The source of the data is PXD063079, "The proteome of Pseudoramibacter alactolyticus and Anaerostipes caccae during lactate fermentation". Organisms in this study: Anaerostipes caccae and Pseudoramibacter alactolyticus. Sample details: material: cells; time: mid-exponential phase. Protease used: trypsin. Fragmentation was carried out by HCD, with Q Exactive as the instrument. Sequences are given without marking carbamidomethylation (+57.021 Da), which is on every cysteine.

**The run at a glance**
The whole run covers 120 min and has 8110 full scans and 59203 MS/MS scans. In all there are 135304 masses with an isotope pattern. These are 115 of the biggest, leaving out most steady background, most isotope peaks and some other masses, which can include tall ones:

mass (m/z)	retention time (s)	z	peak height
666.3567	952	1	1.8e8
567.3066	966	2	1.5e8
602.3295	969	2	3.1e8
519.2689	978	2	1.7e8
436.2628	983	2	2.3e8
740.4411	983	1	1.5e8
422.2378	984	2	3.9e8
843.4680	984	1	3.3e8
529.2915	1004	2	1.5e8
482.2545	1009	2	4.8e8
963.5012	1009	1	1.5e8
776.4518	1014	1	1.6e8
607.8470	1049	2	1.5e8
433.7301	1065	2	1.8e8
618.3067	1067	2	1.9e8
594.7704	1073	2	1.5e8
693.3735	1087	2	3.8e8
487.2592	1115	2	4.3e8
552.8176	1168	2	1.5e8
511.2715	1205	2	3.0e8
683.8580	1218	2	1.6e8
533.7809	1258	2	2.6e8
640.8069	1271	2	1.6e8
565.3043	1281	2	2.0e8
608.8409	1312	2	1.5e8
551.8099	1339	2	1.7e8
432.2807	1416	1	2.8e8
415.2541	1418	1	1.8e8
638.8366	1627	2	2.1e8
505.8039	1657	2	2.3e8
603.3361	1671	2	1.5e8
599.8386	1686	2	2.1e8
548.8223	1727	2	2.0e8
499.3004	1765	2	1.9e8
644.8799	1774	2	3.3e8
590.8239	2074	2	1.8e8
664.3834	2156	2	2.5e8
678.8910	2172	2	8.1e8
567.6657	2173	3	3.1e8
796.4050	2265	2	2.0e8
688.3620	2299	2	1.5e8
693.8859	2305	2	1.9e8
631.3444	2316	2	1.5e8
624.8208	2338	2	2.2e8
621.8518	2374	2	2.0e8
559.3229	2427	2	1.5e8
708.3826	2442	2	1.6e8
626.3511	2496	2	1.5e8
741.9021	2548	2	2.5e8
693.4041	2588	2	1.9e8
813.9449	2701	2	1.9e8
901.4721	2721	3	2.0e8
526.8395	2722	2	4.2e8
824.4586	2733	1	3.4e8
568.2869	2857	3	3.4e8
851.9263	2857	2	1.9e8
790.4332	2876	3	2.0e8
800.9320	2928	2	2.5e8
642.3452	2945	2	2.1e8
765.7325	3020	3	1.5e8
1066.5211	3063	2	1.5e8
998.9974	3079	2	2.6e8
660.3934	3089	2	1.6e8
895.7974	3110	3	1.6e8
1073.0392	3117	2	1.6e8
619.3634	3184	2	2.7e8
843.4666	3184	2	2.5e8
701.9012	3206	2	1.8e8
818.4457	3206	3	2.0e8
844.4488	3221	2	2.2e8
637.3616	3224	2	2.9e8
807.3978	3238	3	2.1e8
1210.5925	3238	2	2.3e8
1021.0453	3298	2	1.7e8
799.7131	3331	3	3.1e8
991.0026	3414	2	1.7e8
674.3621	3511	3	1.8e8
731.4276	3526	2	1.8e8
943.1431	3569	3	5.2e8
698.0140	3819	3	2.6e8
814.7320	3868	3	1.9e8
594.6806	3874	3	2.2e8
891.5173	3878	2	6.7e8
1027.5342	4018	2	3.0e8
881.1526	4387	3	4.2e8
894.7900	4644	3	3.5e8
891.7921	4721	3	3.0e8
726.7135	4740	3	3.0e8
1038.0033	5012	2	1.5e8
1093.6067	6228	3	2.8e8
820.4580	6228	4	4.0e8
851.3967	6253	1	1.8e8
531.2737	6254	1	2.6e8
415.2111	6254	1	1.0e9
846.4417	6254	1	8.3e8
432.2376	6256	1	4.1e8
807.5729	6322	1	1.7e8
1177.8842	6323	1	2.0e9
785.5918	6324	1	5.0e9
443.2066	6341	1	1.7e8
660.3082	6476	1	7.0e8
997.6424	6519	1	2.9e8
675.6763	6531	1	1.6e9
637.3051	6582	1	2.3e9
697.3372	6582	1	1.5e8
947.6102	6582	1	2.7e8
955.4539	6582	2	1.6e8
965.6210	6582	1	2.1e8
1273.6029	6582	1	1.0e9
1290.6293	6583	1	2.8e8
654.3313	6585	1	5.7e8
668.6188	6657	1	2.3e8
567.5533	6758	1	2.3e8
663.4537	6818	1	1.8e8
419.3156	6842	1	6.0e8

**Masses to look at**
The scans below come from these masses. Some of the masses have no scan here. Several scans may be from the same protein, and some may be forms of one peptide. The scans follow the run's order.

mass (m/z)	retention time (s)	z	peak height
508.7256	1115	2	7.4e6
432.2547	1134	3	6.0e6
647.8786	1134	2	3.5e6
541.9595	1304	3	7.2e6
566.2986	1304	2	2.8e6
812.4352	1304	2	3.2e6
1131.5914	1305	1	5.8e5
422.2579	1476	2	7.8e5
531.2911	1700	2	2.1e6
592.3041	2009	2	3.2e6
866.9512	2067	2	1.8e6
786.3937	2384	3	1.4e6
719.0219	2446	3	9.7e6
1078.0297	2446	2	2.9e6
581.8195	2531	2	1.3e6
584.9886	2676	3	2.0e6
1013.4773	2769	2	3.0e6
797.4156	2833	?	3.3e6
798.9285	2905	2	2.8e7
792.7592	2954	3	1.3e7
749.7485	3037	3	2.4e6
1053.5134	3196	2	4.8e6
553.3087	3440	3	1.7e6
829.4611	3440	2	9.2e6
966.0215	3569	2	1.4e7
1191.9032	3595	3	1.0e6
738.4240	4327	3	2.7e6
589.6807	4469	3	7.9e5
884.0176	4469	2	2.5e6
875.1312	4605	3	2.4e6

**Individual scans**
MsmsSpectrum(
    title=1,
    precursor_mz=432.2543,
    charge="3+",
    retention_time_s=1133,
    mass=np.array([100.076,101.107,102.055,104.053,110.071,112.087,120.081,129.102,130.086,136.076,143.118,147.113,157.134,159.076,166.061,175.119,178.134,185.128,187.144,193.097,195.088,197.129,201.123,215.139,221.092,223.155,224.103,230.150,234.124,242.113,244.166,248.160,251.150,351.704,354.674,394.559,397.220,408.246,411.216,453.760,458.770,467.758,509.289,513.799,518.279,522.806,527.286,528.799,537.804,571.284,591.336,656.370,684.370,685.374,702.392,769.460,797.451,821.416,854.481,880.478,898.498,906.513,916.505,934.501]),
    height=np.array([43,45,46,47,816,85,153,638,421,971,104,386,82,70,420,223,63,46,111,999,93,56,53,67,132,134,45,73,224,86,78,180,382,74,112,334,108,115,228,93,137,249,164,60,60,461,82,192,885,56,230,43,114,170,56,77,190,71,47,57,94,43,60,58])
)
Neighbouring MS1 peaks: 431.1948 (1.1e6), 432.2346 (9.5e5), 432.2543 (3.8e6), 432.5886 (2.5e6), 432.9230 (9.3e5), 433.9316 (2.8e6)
Suggested sequence: IHGIDREILTK (0.99)
From: Polyribonucleotide nucleotidyltransferase (pnp, E6MFH3)
Fragment ions:
101.107 imm(K)
102.055 imm(E)
110.071 imm(H)
112.087 imm(R-NH3)
129.102 y1-H2O
130.086 y1-NH3
147.113 y1
223.155 a2
230.150 y2-H2O
248.160 y2
251.150 b2
394.559 y10^3+
411.216 b7^2+
467.758 b8^2+
513.799 y9-H2O^2+
522.806 y9^2+
591.336 y10^2+
906.513 a8
916.505 b8-H2O
934.501 b8

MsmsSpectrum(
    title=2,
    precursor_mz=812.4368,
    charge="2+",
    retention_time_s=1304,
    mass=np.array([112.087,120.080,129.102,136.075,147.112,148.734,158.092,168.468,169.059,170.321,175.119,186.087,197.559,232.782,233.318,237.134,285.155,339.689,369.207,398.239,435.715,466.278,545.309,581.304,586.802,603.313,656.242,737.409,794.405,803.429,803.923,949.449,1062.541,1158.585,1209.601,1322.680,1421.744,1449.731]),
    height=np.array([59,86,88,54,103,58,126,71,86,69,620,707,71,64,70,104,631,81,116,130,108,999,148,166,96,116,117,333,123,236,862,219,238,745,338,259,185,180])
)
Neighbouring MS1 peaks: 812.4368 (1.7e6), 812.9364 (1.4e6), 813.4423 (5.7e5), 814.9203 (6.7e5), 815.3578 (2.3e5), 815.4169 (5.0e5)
Suggested sequence: GQVLFINDRDKYR (0.99)
From: Thymidine kinase (HMP0721_0805, E6MFP4)
Fragment ions:
112.087 imm(R-NH3)
120.080 imm(F)
136.075 imm(Y)
158.092 a2
169.059 b2-NH3
175.119 y1
186.087 b2
285.155 b3
398.239 b4
466.278 y3
545.309 b5
581.304 y4
737.409 y5
803.429 prec-H2O^2+
803.923 prec-NH3^2+
949.449 y7-NH3
1062.541 y8-NH3
1158.585 b10
1209.601 y9-NH3
1322.680 y10-NH3
1421.744 y11-NH3
1449.731 b12

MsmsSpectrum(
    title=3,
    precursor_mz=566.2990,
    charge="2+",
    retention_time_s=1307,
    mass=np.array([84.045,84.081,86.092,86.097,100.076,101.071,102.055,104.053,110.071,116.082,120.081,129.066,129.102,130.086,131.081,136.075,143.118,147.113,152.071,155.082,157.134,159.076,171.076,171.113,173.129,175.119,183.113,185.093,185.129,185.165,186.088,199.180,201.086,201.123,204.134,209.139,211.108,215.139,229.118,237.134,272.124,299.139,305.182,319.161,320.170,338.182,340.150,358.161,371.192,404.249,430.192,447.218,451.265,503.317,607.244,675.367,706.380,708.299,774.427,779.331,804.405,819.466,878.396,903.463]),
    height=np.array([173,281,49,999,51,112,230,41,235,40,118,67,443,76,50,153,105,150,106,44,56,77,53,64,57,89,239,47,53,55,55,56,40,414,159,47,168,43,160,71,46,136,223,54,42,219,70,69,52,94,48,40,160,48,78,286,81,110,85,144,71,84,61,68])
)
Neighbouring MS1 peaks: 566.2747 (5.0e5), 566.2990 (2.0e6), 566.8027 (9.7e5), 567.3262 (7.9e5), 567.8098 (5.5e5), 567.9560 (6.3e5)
Suggested sequence: EVEVGDVVTGK (0.99)
From: Polyribonucleotide nucleotidyltransferase (pnp, E6MFH3)
Fragment ions:
84.045 imm(E-H2O)
84.081 imm(K-NH3)
102.055 a1
129.102 y1-H2O
130.086 y1-NH3
147.113 y1
201.123 a2
204.134 y2
211.108 b2-H2O
229.118 b2
272.124 internal VGD
305.182 y3
338.182 y7^2+
340.150 b3-H2O
358.161 b3
371.192 internal VGDV
404.249 y4
503.317 y5
675.367 y7
774.427 y8
903.463 y9

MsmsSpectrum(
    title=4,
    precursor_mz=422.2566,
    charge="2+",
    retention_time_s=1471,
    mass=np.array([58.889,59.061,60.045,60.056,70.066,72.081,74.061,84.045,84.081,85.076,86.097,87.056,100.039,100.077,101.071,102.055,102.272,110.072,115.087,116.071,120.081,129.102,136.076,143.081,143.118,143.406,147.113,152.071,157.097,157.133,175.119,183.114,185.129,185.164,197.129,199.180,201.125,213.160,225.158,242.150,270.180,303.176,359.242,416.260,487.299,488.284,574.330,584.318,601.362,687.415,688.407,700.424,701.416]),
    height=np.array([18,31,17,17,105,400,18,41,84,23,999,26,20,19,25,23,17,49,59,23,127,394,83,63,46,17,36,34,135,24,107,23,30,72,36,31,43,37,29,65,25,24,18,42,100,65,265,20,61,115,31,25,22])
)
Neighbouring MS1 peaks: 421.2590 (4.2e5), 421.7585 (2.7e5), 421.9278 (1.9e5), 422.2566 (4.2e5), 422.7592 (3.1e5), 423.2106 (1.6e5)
Suggested sequence: GVLSALQR (0.99)
From: ABC transporter, substrate-binding protein, QAT family (HMP0721_0358, E6MEC5)
Fragment ions:
60.045 imm(S)
72.081 imm(V)
84.045 imm(Q-NH3)
86.097 imm(L/I)
101.071 imm(Q)
129.102 a2
157.097 b2
157.133 internal AL-CO
175.119 y1
183.114 internal LS-H2O
185.129 internal AL
185.164 internal VL-CO
201.125 internal LS
213.160 internal VL
242.150 internal LQ
270.180 b3
303.176 y2
416.260 y3
487.299 y4
574.330 y5
687.415 y6

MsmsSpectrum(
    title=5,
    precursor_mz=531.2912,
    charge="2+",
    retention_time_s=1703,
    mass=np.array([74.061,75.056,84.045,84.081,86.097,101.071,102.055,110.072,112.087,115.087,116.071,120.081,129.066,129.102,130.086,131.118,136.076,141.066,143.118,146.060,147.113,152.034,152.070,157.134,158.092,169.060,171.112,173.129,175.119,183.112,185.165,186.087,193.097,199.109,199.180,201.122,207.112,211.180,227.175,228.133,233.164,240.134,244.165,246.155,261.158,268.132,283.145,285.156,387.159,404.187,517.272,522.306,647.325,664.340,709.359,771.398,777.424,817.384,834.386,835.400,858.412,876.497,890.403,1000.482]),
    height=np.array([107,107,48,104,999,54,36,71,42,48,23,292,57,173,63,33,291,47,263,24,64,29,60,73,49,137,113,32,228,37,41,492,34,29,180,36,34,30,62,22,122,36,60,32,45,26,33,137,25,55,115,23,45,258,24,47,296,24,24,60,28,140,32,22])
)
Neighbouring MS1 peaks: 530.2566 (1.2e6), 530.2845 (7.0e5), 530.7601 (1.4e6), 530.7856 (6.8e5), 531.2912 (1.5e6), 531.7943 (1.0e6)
Relative to scan 2, the neutral mass is about 562.29 Da lighter. Recurring here: that scan's b2, b3 and y1.
Suggested sequence: GQVLFINDR (0.99)
From: Thymidine kinase (HMP0721_0805, E6MFP4)
Fragment ions:
84.045 imm(Q-NH3)
86.097 imm(L/I)
101.071 imm(Q)
112.087 imm(R-NH3)
120.081 imm(F)
158.092 a2
169.060 b2-NH3
175.119 y1
186.087 b2
228.133 internal QV
233.164 internal LF-CO
261.158 internal LF
268.132 b3-NH3
285.156 b3
387.159 y3-NH3
404.187 y3
517.272 y4
664.340 y5
777.424 y6
876.497 y7

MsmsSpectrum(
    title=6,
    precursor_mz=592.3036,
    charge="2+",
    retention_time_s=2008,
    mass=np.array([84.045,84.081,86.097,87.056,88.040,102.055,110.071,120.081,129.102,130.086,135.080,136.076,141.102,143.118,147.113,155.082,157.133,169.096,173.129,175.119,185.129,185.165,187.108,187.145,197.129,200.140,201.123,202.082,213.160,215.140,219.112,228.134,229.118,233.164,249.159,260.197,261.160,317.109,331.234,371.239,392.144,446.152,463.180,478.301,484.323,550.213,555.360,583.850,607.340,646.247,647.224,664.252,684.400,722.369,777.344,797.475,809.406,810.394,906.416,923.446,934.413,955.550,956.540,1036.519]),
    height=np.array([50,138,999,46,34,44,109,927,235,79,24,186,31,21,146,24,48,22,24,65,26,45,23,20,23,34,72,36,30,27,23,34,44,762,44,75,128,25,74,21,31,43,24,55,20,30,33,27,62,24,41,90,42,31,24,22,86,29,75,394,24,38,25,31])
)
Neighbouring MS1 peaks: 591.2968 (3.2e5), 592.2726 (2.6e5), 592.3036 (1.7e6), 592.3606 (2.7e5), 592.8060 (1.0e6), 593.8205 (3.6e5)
Suggested sequence: FINSDEFAIK (0.99)
From: Thymidine kinase (HMP0721_0805, E6MFP4)
Fragment ions:
84.045 imm(E-H2O)
84.081 imm(K-NH3)
86.097 imm(L/I)
87.056 imm(N)
88.040 imm(D)
102.055 imm(E)
120.081 imm(F)
129.102 y1-H2O
130.086 y1-NH3
147.113 y1
157.133 internal AI-CO
185.129 internal AI
200.140 internal IN-CO
202.082 internal NS
219.112 internal FA
228.134 internal IN
233.164 a2
260.197 y2
261.160 b2
317.109 internal NSD
331.234 y3
392.144 internal DEF
446.152 internal NSDE
463.180 internal DEFA
478.301 y4
607.340 y5
722.369 y6
809.406 y7
923.446 y8
1036.519 y9

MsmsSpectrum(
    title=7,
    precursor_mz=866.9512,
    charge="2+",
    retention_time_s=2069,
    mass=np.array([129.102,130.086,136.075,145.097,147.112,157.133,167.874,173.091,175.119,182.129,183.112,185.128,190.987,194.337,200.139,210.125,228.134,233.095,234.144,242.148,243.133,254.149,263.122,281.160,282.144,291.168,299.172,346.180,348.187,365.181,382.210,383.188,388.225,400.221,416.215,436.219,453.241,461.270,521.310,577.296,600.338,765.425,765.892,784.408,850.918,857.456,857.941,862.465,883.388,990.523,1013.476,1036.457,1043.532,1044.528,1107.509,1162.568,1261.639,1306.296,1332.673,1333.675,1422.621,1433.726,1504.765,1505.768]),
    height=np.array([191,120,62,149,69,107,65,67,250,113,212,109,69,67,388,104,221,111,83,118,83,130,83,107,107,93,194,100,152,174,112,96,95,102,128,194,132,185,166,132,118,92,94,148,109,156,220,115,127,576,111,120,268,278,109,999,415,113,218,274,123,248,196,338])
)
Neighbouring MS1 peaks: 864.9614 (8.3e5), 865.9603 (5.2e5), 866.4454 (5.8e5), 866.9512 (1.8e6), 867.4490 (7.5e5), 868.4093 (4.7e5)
Suggested sequence: QVATAVGDGASVVSSIDR as its M+1 isotope (0.99)
From: Thioredoxin reductase (trxB, E6MEP7)
Fragment ions:
145.097 internal AT-CO
173.091 internal AT
175.119 y1
200.139 a2
210.125 b2-H2O
228.134 b2
281.160 b3-H2O
282.144 b3-NH3
299.172 b3
382.210 b4-H2O
400.221 b4
577.296 y5
857.941 prec-NH3^2+
862.465 y8
990.523 y10
1162.568 y12
1261.639 y13
1332.673 y14
1333.675 y14 isotope
1433.726 y15
1504.765 y16
1505.768 y16 isotope

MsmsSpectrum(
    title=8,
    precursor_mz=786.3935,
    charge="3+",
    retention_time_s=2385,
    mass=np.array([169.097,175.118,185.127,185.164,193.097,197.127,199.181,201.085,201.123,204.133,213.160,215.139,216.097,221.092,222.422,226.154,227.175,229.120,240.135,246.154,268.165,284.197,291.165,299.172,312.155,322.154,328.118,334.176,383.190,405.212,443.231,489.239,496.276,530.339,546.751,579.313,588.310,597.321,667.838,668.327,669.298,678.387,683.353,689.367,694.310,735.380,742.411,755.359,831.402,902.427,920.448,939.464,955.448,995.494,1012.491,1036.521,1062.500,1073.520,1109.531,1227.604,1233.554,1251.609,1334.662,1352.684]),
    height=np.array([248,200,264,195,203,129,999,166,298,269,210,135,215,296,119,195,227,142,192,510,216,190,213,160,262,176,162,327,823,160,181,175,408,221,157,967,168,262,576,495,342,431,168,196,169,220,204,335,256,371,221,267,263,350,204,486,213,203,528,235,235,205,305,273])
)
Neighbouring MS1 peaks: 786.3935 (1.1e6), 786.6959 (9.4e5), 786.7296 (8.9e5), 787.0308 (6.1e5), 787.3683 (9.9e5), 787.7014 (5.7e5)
Suggested sequence: GYIIAGEDGKTNTPGFFVAGDAR as its M+1 isotope (0.99)
From: Thioredoxin reductase (trxB, E6MEP7)
Fragment ions:
175.118 y1
193.097 a2
221.092 b2
246.154 y2
334.176 b3
489.239 y5
588.310 y6
667.838 y13-H2O^2+
668.327 y13-NH3^2+
735.380 y7
939.464 y9
955.448 y19^2+
1036.521 y10
1251.609 y12
1334.662 y13-H2O

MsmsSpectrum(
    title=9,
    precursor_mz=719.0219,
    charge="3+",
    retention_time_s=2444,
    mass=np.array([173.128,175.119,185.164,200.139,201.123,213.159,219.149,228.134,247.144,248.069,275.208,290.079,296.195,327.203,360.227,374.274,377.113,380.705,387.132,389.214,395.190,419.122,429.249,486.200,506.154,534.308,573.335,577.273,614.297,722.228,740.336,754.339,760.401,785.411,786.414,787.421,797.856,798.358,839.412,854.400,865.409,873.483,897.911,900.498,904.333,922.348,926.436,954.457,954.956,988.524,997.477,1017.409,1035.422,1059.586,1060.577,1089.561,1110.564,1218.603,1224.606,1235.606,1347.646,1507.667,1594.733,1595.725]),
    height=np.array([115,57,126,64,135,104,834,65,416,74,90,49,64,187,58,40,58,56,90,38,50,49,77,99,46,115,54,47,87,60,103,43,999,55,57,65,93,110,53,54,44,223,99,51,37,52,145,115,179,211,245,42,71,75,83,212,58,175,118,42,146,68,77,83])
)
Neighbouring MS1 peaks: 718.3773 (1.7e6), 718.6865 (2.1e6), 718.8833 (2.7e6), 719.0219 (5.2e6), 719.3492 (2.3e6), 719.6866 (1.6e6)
Suggested sequence: FVLSLSCEETDIPECVKK as its M+1 isotope (0.99)
From: Thymidine kinase (HMP0721_0805, E6MFP4)
Fragment ions:
173.128 internal LS-CO
185.164 internal VL-CO
201.123 internal LS
213.159 internal VL
219.149 a2
247.144 b2
248.069 internal SC
275.208 y2
290.079 internal CE
360.227 b3
374.274 y3
377.113 internal SCE
380.705 y6^2+
387.132 internal PEC
419.122 internal CEE
429.249 b4-H2O
486.200 internal PECV
506.154 internal SCEE
534.308 y4
614.297 internal PECVK
754.339 y12^2+
760.401 y6
797.856 y13^2+
798.358 y13^2+ isotope
854.400 y14^2+
873.483 y7
897.911 y15^2+
954.457 y16^2+
954.956 y16^2+ isotope
1089.561 y9
1218.603 y10
1347.646 y11
1507.667 y12

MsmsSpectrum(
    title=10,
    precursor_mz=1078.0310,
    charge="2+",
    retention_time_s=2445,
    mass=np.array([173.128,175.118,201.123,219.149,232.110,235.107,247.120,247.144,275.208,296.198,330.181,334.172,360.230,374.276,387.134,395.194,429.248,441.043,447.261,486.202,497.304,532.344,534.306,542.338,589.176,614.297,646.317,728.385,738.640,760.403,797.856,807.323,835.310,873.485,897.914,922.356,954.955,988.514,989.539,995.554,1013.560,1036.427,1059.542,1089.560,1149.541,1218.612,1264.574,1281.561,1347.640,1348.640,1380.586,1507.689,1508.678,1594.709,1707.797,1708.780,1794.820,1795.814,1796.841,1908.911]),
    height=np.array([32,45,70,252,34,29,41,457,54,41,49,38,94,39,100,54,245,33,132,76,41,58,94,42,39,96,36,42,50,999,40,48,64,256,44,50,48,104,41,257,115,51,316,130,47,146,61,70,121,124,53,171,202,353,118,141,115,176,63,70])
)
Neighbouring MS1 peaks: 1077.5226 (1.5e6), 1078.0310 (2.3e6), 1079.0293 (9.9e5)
Suggested sequence: FVLSLSCEETDIPECVKK as its M+1 isotope (0.99)
From: Thymidine kinase (HMP0721_0805, E6MFP4)
Fragment ions:
173.128 internal LS-CO
201.123 internal LS
219.149 a2
247.144 b2
275.208 y2
360.230 b3
374.276 y3
387.134 internal PEC
429.248 b4-H2O
447.261 b4
486.202 internal PECV
534.306 y4
542.338 b5-H2O
614.297 internal PECVK
646.317 y5-NH3
760.403 y6
797.856 y13^2+
873.485 y7
897.914 y15^2+
988.514 y8
1089.560 y9
1218.612 y10
1281.561 b11
1347.640 y11
1348.640 y11 isotope
1507.689 y12
1594.709 y13
1707.797 y14
1794.820 y15
1795.814 y15 isotope

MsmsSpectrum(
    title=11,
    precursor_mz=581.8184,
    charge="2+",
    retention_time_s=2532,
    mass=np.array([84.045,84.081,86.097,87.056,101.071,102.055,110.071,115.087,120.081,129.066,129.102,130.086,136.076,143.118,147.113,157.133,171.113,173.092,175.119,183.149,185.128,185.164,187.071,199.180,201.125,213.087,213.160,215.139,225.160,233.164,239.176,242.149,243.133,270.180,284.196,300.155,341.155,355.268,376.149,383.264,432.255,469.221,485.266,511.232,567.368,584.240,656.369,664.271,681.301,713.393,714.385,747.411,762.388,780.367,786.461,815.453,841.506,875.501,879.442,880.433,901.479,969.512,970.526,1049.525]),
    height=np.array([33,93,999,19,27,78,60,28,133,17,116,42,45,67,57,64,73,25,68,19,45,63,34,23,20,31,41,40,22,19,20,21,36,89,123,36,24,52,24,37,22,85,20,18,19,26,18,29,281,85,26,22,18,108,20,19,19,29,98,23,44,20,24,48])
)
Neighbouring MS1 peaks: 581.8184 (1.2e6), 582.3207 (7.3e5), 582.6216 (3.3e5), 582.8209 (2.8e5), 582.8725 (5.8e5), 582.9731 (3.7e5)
Suggested sequence: LGLVVPDYMR (0.99)
From: ABC transporter, substrate-binding protein, QAT family (HMP0721_0358, E6MEC5)
Fragment ions:
86.097 imm(L/I)
136.076 imm(Y)
143.118 a2
171.113 b2
175.119 y1
185.164 internal LV-CO
213.087 internal PD
213.160 internal LV
270.180 internal GLV
284.196 b3
341.155 y5^2+
355.268 a4
376.149 internal PDY
383.264 b4
469.221 y3
584.240 y4
664.271 y5-NH3
681.301 y5
780.367 y6
879.442 y7

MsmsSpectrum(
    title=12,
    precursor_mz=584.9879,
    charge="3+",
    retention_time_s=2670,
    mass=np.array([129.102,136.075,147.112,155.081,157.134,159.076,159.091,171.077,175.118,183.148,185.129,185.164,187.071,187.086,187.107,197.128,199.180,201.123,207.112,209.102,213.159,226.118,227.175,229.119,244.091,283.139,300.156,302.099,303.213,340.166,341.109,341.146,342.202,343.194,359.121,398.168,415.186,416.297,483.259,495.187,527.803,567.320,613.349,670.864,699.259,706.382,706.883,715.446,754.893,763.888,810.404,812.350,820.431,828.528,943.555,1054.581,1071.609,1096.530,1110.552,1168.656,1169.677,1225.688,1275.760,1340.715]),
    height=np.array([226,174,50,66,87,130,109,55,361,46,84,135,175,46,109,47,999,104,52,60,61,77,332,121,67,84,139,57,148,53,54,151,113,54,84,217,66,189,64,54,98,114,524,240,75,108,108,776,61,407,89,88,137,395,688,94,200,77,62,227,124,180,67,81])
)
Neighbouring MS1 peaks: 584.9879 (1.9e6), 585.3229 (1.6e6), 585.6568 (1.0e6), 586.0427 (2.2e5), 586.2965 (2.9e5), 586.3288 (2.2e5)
Suggested sequence: ILDADGPQDIEGLLKR (0.99)
From: Thymidine kinase (HMP0721_0805, E6MFP4)
Fragment ions:
155.081 internal GP
159.076 internal DA-CO
175.118 y1
187.071 internal DA
199.180 a2
201.123 internal LD-CO
226.118 internal PQ
227.175 b2
229.119 internal LD
244.091 internal QD
283.139 internal GPQ
300.156 internal LDA
302.099 internal DAD
303.213 y2
341.146 internal PQD
342.202 b3
359.121 internal DADG
398.168 internal DGPQ
416.297 y3
527.803 y9-NH3^2+
613.349 y11^2+
670.864 y12^2+
706.382 y13^2+
706.883 y13^2+ isotope
715.446 y6
754.893 y14-H2O^2+
763.888 y14^2+
810.404 b8
820.431 y15^2+
828.528 y7
943.555 y8
1054.581 y9-NH3
1071.609 y9
1168.656 y10
1225.688 y11
1340.715 y12

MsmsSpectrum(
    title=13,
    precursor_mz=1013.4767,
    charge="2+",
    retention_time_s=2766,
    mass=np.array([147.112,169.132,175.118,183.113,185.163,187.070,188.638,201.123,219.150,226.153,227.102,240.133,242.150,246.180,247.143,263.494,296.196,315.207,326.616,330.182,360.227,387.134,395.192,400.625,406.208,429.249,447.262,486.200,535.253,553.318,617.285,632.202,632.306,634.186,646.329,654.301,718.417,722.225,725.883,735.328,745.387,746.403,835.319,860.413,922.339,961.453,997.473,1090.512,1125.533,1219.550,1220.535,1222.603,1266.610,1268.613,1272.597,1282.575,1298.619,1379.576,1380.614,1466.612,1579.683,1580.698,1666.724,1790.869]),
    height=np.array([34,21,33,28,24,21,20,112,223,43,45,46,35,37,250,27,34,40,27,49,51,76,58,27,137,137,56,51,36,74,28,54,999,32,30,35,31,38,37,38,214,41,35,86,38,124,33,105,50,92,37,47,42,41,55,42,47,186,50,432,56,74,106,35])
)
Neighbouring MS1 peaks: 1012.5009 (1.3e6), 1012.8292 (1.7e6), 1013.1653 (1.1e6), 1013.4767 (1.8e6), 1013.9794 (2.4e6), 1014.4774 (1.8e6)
Suggested sequence: FVLSLSCEETDIPECVK (0.99)
From: Thymidine kinase (HMP0721_0805, E6MFP4)
Fragment ions:
147.112 y1
183.113 internal LS-H2O
201.123 internal LS
219.150 a2
227.102 internal PE
246.180 y2
247.143 b2
360.227 b3
387.134 internal PEC
406.208 y3
429.249 b4-H2O
447.262 b4
486.200 internal PECV
535.253 y4
632.306 y5
745.387 y6
860.413 y7
961.453 y8
1090.512 y9
1219.550 y10
1379.576 y11
1466.612 y12
1579.683 y13
1580.698 y13 isotope
1666.724 y14

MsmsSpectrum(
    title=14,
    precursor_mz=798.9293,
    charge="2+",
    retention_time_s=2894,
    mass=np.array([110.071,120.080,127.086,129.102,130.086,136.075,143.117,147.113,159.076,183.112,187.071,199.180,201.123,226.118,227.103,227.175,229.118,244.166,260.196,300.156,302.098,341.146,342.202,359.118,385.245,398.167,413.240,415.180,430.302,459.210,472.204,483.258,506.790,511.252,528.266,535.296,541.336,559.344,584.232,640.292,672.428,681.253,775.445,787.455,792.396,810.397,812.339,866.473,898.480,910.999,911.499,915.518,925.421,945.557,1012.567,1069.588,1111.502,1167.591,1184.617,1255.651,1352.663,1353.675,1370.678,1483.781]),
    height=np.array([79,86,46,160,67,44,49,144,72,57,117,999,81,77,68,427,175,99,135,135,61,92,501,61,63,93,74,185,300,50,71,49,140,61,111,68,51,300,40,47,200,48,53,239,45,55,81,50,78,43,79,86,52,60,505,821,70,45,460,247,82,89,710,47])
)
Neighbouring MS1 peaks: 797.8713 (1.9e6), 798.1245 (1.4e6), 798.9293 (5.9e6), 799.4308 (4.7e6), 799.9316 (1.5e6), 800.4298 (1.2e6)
Compared with scan 12, this peptide measures about 156.10 Da lighter. The peaks in common include scan 12's b2, b3 and b8. Moved by the same mass: scan 12's y2 to 147.113 (y1 here), y3 to 260.196 (y2 here), y6 to 559.344 (y5 here), y7 to 672.428 (y6 here), y8 to 787.455 (y7 here).
Suggested sequence: ILDADGPQDIEGLLK (0.99)
From: Thymidine kinase (HMP0721_0805, E6MFP4)
Fragment ions:
129.102 y1-H2O
130.086 y1-NH3
147.113 y1
159.076 internal DA-CO
187.071 internal DA
199.180 a2
201.123 internal LD-CO
226.118 internal PQ
227.175 b2
229.118 internal LD
260.196 y2
300.156 internal LDA
302.098 internal DAD
341.146 internal PQD
342.202 b3
359.118 internal DADG
385.245 a4
398.167 internal DGPQ
413.240 b4
415.180 internal LDAD
430.302 y4
506.790 y9^2+
528.266 b5
535.296 y10^2+
541.336 y5-H2O
559.344 y5
640.292 internal PQDIEG
672.428 y6
787.455 y7
810.397 b8
898.480 y8-NH3
915.518 y8
925.421 b9
1012.567 y9
1069.588 y10
1167.591 y11-NH3
1184.617 y11
1255.651 y12
1352.663 y13-H2O
1353.675 y13-H2O isotope
1370.678 y13

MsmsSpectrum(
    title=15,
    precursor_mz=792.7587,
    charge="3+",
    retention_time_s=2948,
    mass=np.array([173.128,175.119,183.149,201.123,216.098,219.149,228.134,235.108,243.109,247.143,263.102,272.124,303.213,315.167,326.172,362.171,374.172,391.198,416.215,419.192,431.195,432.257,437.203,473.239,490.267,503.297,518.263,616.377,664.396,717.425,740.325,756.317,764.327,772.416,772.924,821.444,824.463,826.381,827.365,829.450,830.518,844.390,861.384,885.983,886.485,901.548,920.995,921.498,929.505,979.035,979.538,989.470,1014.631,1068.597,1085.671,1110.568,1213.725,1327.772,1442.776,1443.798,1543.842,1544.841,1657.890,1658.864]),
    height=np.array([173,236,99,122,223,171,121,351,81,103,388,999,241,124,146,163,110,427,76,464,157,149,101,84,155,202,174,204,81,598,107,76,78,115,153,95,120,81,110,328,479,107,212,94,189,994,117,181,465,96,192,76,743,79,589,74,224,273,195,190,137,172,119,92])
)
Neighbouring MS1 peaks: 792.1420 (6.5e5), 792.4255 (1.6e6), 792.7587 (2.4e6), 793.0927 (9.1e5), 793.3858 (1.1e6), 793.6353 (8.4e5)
Suggested sequence: unidentified

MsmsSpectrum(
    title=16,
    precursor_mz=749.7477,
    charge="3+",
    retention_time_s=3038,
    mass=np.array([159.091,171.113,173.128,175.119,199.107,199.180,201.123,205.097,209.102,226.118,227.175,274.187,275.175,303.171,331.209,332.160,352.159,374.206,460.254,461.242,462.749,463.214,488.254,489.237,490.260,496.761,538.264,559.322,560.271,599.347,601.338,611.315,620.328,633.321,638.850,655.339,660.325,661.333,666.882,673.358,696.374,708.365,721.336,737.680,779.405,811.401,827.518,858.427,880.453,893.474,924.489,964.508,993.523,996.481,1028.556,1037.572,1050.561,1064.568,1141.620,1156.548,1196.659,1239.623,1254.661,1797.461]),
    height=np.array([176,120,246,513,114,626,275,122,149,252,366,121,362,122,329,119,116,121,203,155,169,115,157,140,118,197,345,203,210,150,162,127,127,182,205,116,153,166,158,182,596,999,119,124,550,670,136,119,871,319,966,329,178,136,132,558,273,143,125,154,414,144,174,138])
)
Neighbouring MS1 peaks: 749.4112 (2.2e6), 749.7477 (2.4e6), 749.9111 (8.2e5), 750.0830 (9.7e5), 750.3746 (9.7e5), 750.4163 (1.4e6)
Suggested sequence: MKDLIIIGSGPAGLTAGIYAER as its M+1 isotope (0.90)
From: Thioredoxin reductase (trxB, E6MEP7)
Fragment ions:
175.119 y1
226.118 internal GPA
488.254 b4
538.264 y4
601.338 b5
708.365 y6
779.405 y7
827.518 b7
880.453 y8
993.523 y9
1050.561 y10
1196.659 b12

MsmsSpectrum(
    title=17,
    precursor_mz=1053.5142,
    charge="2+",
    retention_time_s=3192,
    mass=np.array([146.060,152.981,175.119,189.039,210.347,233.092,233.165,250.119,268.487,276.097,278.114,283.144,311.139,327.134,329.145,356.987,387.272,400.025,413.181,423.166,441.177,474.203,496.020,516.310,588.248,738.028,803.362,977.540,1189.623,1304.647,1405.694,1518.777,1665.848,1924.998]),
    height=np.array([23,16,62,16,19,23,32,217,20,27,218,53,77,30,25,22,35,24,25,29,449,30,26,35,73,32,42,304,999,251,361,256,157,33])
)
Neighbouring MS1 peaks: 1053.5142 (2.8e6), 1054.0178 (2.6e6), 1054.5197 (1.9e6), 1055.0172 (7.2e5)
Suggested sequence: NYYFLTDPDGYQIEVIR (0.99)
From: Aldoketomutase (HMP0721_0605, E6MF22)
Fragment ions:
175.119 y1
250.119 a2
278.114 b2
283.144 internal YF-CO
311.139 internal YF
327.134 internal YY
387.272 y3
413.181 a3
423.166 b3-H2O
441.177 b3
474.203 internal YYF
516.310 y4
588.248 b4
977.540 y8
1189.623 y10
1304.647 y11
1405.694 y12
1518.777 y13
1665.848 y14

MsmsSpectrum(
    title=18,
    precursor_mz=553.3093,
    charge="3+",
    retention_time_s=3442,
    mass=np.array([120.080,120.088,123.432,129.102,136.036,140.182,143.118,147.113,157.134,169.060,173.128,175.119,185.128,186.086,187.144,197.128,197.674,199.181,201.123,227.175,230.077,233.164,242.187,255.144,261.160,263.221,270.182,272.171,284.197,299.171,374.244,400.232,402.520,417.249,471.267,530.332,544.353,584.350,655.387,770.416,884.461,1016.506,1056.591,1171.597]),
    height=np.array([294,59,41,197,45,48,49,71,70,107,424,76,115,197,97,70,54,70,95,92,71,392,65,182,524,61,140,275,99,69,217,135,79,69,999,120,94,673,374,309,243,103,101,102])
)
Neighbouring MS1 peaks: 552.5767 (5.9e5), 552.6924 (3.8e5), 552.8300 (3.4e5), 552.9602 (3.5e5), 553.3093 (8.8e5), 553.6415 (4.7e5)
Suggested sequence: LFILGVMNDAIAQPR (0.99)
From: Polyribonucleotide nucleotidyltransferase (pnp, E6MFH3)
Fragment ions:
120.080 imm(F)
157.134 internal AI-CO
175.119 y1
185.128 internal AI
199.181 internal IL-CO
227.175 internal IL
230.077 internal ND
233.164 a2
255.144 y2-NH3
261.160 b2
270.182 internal LGV
272.171 y2
284.197 internal ILG
374.244 b3
400.232 y3
471.267 y4
544.353 b5
584.350 y5
655.387 y6
770.416 y7
884.461 y8
1171.597 y11

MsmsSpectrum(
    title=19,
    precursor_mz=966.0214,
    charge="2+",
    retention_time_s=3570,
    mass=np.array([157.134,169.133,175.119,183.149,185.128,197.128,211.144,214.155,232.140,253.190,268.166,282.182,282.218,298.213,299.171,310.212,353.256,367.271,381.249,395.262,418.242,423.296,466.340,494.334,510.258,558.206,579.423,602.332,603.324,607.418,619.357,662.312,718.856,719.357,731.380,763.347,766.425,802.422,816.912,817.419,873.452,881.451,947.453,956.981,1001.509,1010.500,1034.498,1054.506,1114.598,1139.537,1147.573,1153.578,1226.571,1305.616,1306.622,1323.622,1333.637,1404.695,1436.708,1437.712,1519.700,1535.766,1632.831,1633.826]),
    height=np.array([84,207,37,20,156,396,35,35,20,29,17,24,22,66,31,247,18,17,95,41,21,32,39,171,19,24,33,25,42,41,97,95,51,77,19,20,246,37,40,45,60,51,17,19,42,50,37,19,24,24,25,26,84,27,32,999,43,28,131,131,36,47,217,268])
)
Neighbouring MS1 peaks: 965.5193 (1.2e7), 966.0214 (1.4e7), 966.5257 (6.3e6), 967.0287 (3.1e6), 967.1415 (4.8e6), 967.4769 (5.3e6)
Suggested sequence: ALLPVLPSEEDFPYAIR as its M+1 isotope (0.99)
From: Polyribonucleotide nucleotidyltransferase (pnp, E6MFH3)
Fragment ions:
157.134 a2
169.133 internal PV-CO
175.119 y1
183.149 internal LP-CO
185.128 b2
197.128 internal PV
211.144 internal LP
298.213 b3
310.212 internal LPV
367.271 a4
395.262 b4
423.296 internal LLPV
466.340 a5
494.334 b5
558.206 internal PSEED
579.423 a6
602.332 y5-NH3
607.418 b6
619.357 y5
662.312 y11^2+
718.856 y12^2+
719.357 y12^2+ isotope
766.425 y6
816.912 y14^2+
817.419 y14^2+ isotope
873.452 y15^2+
881.451 y7
1010.500 y8
1139.537 y9
1226.571 y10
1305.616 y11-H2O
1306.622 y11-H2O isotope
1323.622 y11
1436.708 y12
1437.712 y12 isotope
1535.766 y13
1632.831 y14
1633.826 y14 isotope

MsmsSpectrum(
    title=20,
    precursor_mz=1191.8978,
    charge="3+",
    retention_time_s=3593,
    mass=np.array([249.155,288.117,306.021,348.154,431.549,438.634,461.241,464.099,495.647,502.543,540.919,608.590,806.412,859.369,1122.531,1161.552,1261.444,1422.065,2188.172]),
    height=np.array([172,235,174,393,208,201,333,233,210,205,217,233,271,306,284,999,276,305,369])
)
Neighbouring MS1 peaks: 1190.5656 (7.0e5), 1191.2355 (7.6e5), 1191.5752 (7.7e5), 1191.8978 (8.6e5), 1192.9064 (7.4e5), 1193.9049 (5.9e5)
Suggested sequence: unidentified

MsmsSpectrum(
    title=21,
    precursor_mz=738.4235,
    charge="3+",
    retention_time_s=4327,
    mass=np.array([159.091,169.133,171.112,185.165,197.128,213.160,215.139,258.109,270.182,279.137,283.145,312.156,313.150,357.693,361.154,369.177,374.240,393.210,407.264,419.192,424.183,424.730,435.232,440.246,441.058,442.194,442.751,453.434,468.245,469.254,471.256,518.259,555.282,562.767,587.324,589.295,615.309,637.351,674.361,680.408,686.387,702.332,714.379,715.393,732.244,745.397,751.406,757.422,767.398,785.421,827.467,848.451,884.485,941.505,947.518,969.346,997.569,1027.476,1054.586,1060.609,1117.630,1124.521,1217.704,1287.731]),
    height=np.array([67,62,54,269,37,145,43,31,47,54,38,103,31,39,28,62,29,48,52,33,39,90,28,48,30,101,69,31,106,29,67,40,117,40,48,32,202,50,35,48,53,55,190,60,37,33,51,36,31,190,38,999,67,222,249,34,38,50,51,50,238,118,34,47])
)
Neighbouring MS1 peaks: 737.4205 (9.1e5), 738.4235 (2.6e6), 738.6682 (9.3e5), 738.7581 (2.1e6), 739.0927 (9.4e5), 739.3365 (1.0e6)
Suggested sequence: VLPVDGVFVAVGIVPNTELFK (0.99)
From: Thioredoxin reductase (trxB, E6MEP7)
Fragment ions:
169.133 internal PV-CO
171.112 internal VA
185.165 a2
197.128 internal PV
213.160 b2
270.182 internal VAV
312.156 internal PVD
313.150 internal PNT
369.177 internal PVDG
407.264 y3
419.192 internal DGVF
424.730 y7^2+
442.194 internal PNTE
468.245 internal PVDGV
615.309 internal PVDGVF
637.351 y5
680.408 b7
751.406 y6
827.467 b8
848.451 y7
947.518 y8
997.569 b10
1060.609 y9
1117.630 y10
1287.731 y12

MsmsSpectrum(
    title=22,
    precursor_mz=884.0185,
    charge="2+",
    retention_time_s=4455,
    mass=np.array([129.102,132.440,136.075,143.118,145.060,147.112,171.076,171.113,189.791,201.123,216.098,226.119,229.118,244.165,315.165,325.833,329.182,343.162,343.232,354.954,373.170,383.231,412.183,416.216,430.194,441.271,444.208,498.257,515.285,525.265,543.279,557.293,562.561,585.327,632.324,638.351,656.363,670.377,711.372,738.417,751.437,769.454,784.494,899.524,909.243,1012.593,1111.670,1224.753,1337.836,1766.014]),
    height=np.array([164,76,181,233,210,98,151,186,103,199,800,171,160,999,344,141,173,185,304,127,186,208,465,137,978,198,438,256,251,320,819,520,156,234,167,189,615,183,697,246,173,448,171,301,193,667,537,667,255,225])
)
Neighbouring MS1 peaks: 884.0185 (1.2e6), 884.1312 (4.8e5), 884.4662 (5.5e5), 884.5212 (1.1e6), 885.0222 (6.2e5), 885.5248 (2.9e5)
Suggested sequence: SGAVDIIIVDSVAALVPK (0.99)
From: Protein RecA (recA, B0MJ53, Anaerostipes caccae)
Fragment ions:
129.102 y1-H2O
143.118 internal AV-CO
145.060 b2
147.112 y1
171.113 internal AV
201.123 internal DI-CO
216.098 b3
229.118 internal DI
244.165 y2
315.165 b4
329.182 internal SVAA
343.162 internal GAVD
343.232 y3
373.170 internal DSVA
412.183 b5-H2O
430.194 b5
441.271 internal VDII
515.285 a6
525.265 b6-H2O
543.279 b6
638.351 b7-H2O
656.363 b7
751.437 b8-H2O
769.454 b8
784.494 y8
899.524 y9
1111.670 y11
1224.753 y12
1337.836 y13

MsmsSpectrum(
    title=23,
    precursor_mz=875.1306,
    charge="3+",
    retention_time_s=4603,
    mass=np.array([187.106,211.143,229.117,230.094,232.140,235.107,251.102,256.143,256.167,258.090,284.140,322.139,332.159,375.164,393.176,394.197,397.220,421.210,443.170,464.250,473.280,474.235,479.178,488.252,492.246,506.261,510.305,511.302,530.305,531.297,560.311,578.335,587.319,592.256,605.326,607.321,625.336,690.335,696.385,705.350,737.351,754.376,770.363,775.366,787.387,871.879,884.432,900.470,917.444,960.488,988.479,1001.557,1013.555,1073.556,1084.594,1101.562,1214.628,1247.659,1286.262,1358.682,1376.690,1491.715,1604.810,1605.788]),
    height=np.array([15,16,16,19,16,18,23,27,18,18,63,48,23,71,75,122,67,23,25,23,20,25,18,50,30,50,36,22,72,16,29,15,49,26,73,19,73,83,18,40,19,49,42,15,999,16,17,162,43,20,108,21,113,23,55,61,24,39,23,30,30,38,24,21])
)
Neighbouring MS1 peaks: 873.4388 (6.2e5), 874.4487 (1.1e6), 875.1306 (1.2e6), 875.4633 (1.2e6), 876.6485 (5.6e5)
Suggested sequence: RSMAMLPILPFTDQ[Deamidated]KLSYNIQR (0.15); else RSMAMLPILPFTDQKLSYNIQR as its M+1 isotope (0.10); else RSMAMLPILPFTDQKLSYN[Deamidated]IQR (0.05); else anything else (0.70)
The 1 Da shift has two readings: isotope or deamidation.
From: Tapetum specific protein TAP35/TAP44 (ANACAC_00490, B0MAB5, Anaerostipes caccae), if the peptide is right
Fragment ions for the first candidate:
211.143 internal LP
251.102 internal SY
394.197 b7^2+
690.335 b6
770.363 b7-NH3
787.387 b7
900.470 b8
1013.555 b9

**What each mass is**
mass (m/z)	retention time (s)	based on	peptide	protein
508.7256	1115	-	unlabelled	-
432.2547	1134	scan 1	IHGIDREILTK	pnp
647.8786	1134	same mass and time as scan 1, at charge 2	IHGIDREILTK	pnp
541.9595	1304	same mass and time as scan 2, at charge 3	GQVLFINDRDKYR	Thymidine kinase (E6MFP4)
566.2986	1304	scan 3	EVEVGDVVTGK	pnp
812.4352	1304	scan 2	GQVLFINDRDKYR	Thymidine kinase (E6MFP4)
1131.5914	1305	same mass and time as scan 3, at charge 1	EVEVGDVVTGK	pnp
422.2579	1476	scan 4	GVLSALQR	ABC transporter, substrate-binding protein, QAT family (E6MEC5)
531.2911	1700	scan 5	GQVLFINDR	Thymidine kinase (E6MFP4)
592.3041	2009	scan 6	FINSDEFAIK	Thymidine kinase (E6MFP4)
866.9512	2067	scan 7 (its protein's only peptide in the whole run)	QVATAVGDGASVVSSIDR as its M+1 isotope	trxB (rests on one peptide)
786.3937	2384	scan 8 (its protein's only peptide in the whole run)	GYIIAGEDGKTNTPGFFVAGDAR as its M+1 isotope	trxB (rests on one peptide)
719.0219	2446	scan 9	FVLSLSCEETDIPECVKK as its M+1 isotope	Thymidine kinase (E6MFP4)
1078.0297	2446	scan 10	FVLSLSCEETDIPECVKK as its M+1 isotope	Thymidine kinase (E6MFP4)
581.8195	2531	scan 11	LGLVVPDYMR	ABC transporter, substrate-binding protein, QAT family (E6MEC5)
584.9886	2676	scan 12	ILDADGPQDIEGLLKR	Thymidine kinase (E6MFP4)
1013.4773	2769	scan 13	FVLSLSCEETDIPECVK	Thymidine kinase (E6MFP4)
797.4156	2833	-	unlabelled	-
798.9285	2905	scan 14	ILDADGPQDIEGLLK	Thymidine kinase (E6MFP4)
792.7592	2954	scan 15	unlabelled	-
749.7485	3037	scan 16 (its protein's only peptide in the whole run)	MKDLIIIGSGPAGLTAGIYAER as its M+1 isotope	trxB (rests on one peptide)
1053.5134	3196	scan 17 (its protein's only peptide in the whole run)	NYYFLTDPDGYQIEVIR	Aldoketomutase (E6MF22) (rests on one peptide)
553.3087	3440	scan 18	LFILGVMNDAIAQPR	pnp
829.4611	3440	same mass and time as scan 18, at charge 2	LFILGVMNDAIAQPR	pnp
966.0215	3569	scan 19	ALLPVLPSEEDFPYAIR as its M+1 isotope	pnp
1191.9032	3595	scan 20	unlabelled	-
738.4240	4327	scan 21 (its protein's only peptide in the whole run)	VLPVDGVFVAVGIVPNTELFK	trxB (rests on one peptide)
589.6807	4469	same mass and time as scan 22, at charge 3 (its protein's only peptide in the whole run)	SGAVDIIIVDSVAALVPK	recA (rests on one peptide)
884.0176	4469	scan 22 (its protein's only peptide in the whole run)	SGAVDIIIVDSVAALVPK	recA (rests on one peptide)
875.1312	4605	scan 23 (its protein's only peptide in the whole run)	RSMAMLPILPFTDQ[Deamidated]KLSYNIQR (only a guess)	Tapetum specific protein TAP35/TAP44 (B0MAB5), if the peptide is right (rests on one peptide)

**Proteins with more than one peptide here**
- Scans 1, 3, 18 and 19: 4 peptides of Polyribonucleotide nucleotidyltransferase (pnp, E6MFH3). These scans cover residues 406-422, 507-517, 527-541 and 614-624 of its 693 residues.
- Scans 2, 5, 6, 9, 10, 12, 13 and 14: 7 peptides of Thymidine kinase (HMP0721_0805, E6MFP4). These scans cover residues 30-42, 51-60, 90-105 and 117-134 of its 136 residues.
- Scans 4 and 11: 2 peptides of ABC transporter, substrate-binding protein, QAT family (HMP0721_0358, E6MEC5). These scans cover residues 242-249 and 408-417 of its 576 residues.
- Scans 7, 8, 16 and 21: 4 peptides of Thioredoxin reductase (trxB, E6MEP7). These scans cover residues 1-22, 225-245, 254-276 and 282-299 of its 306 residues.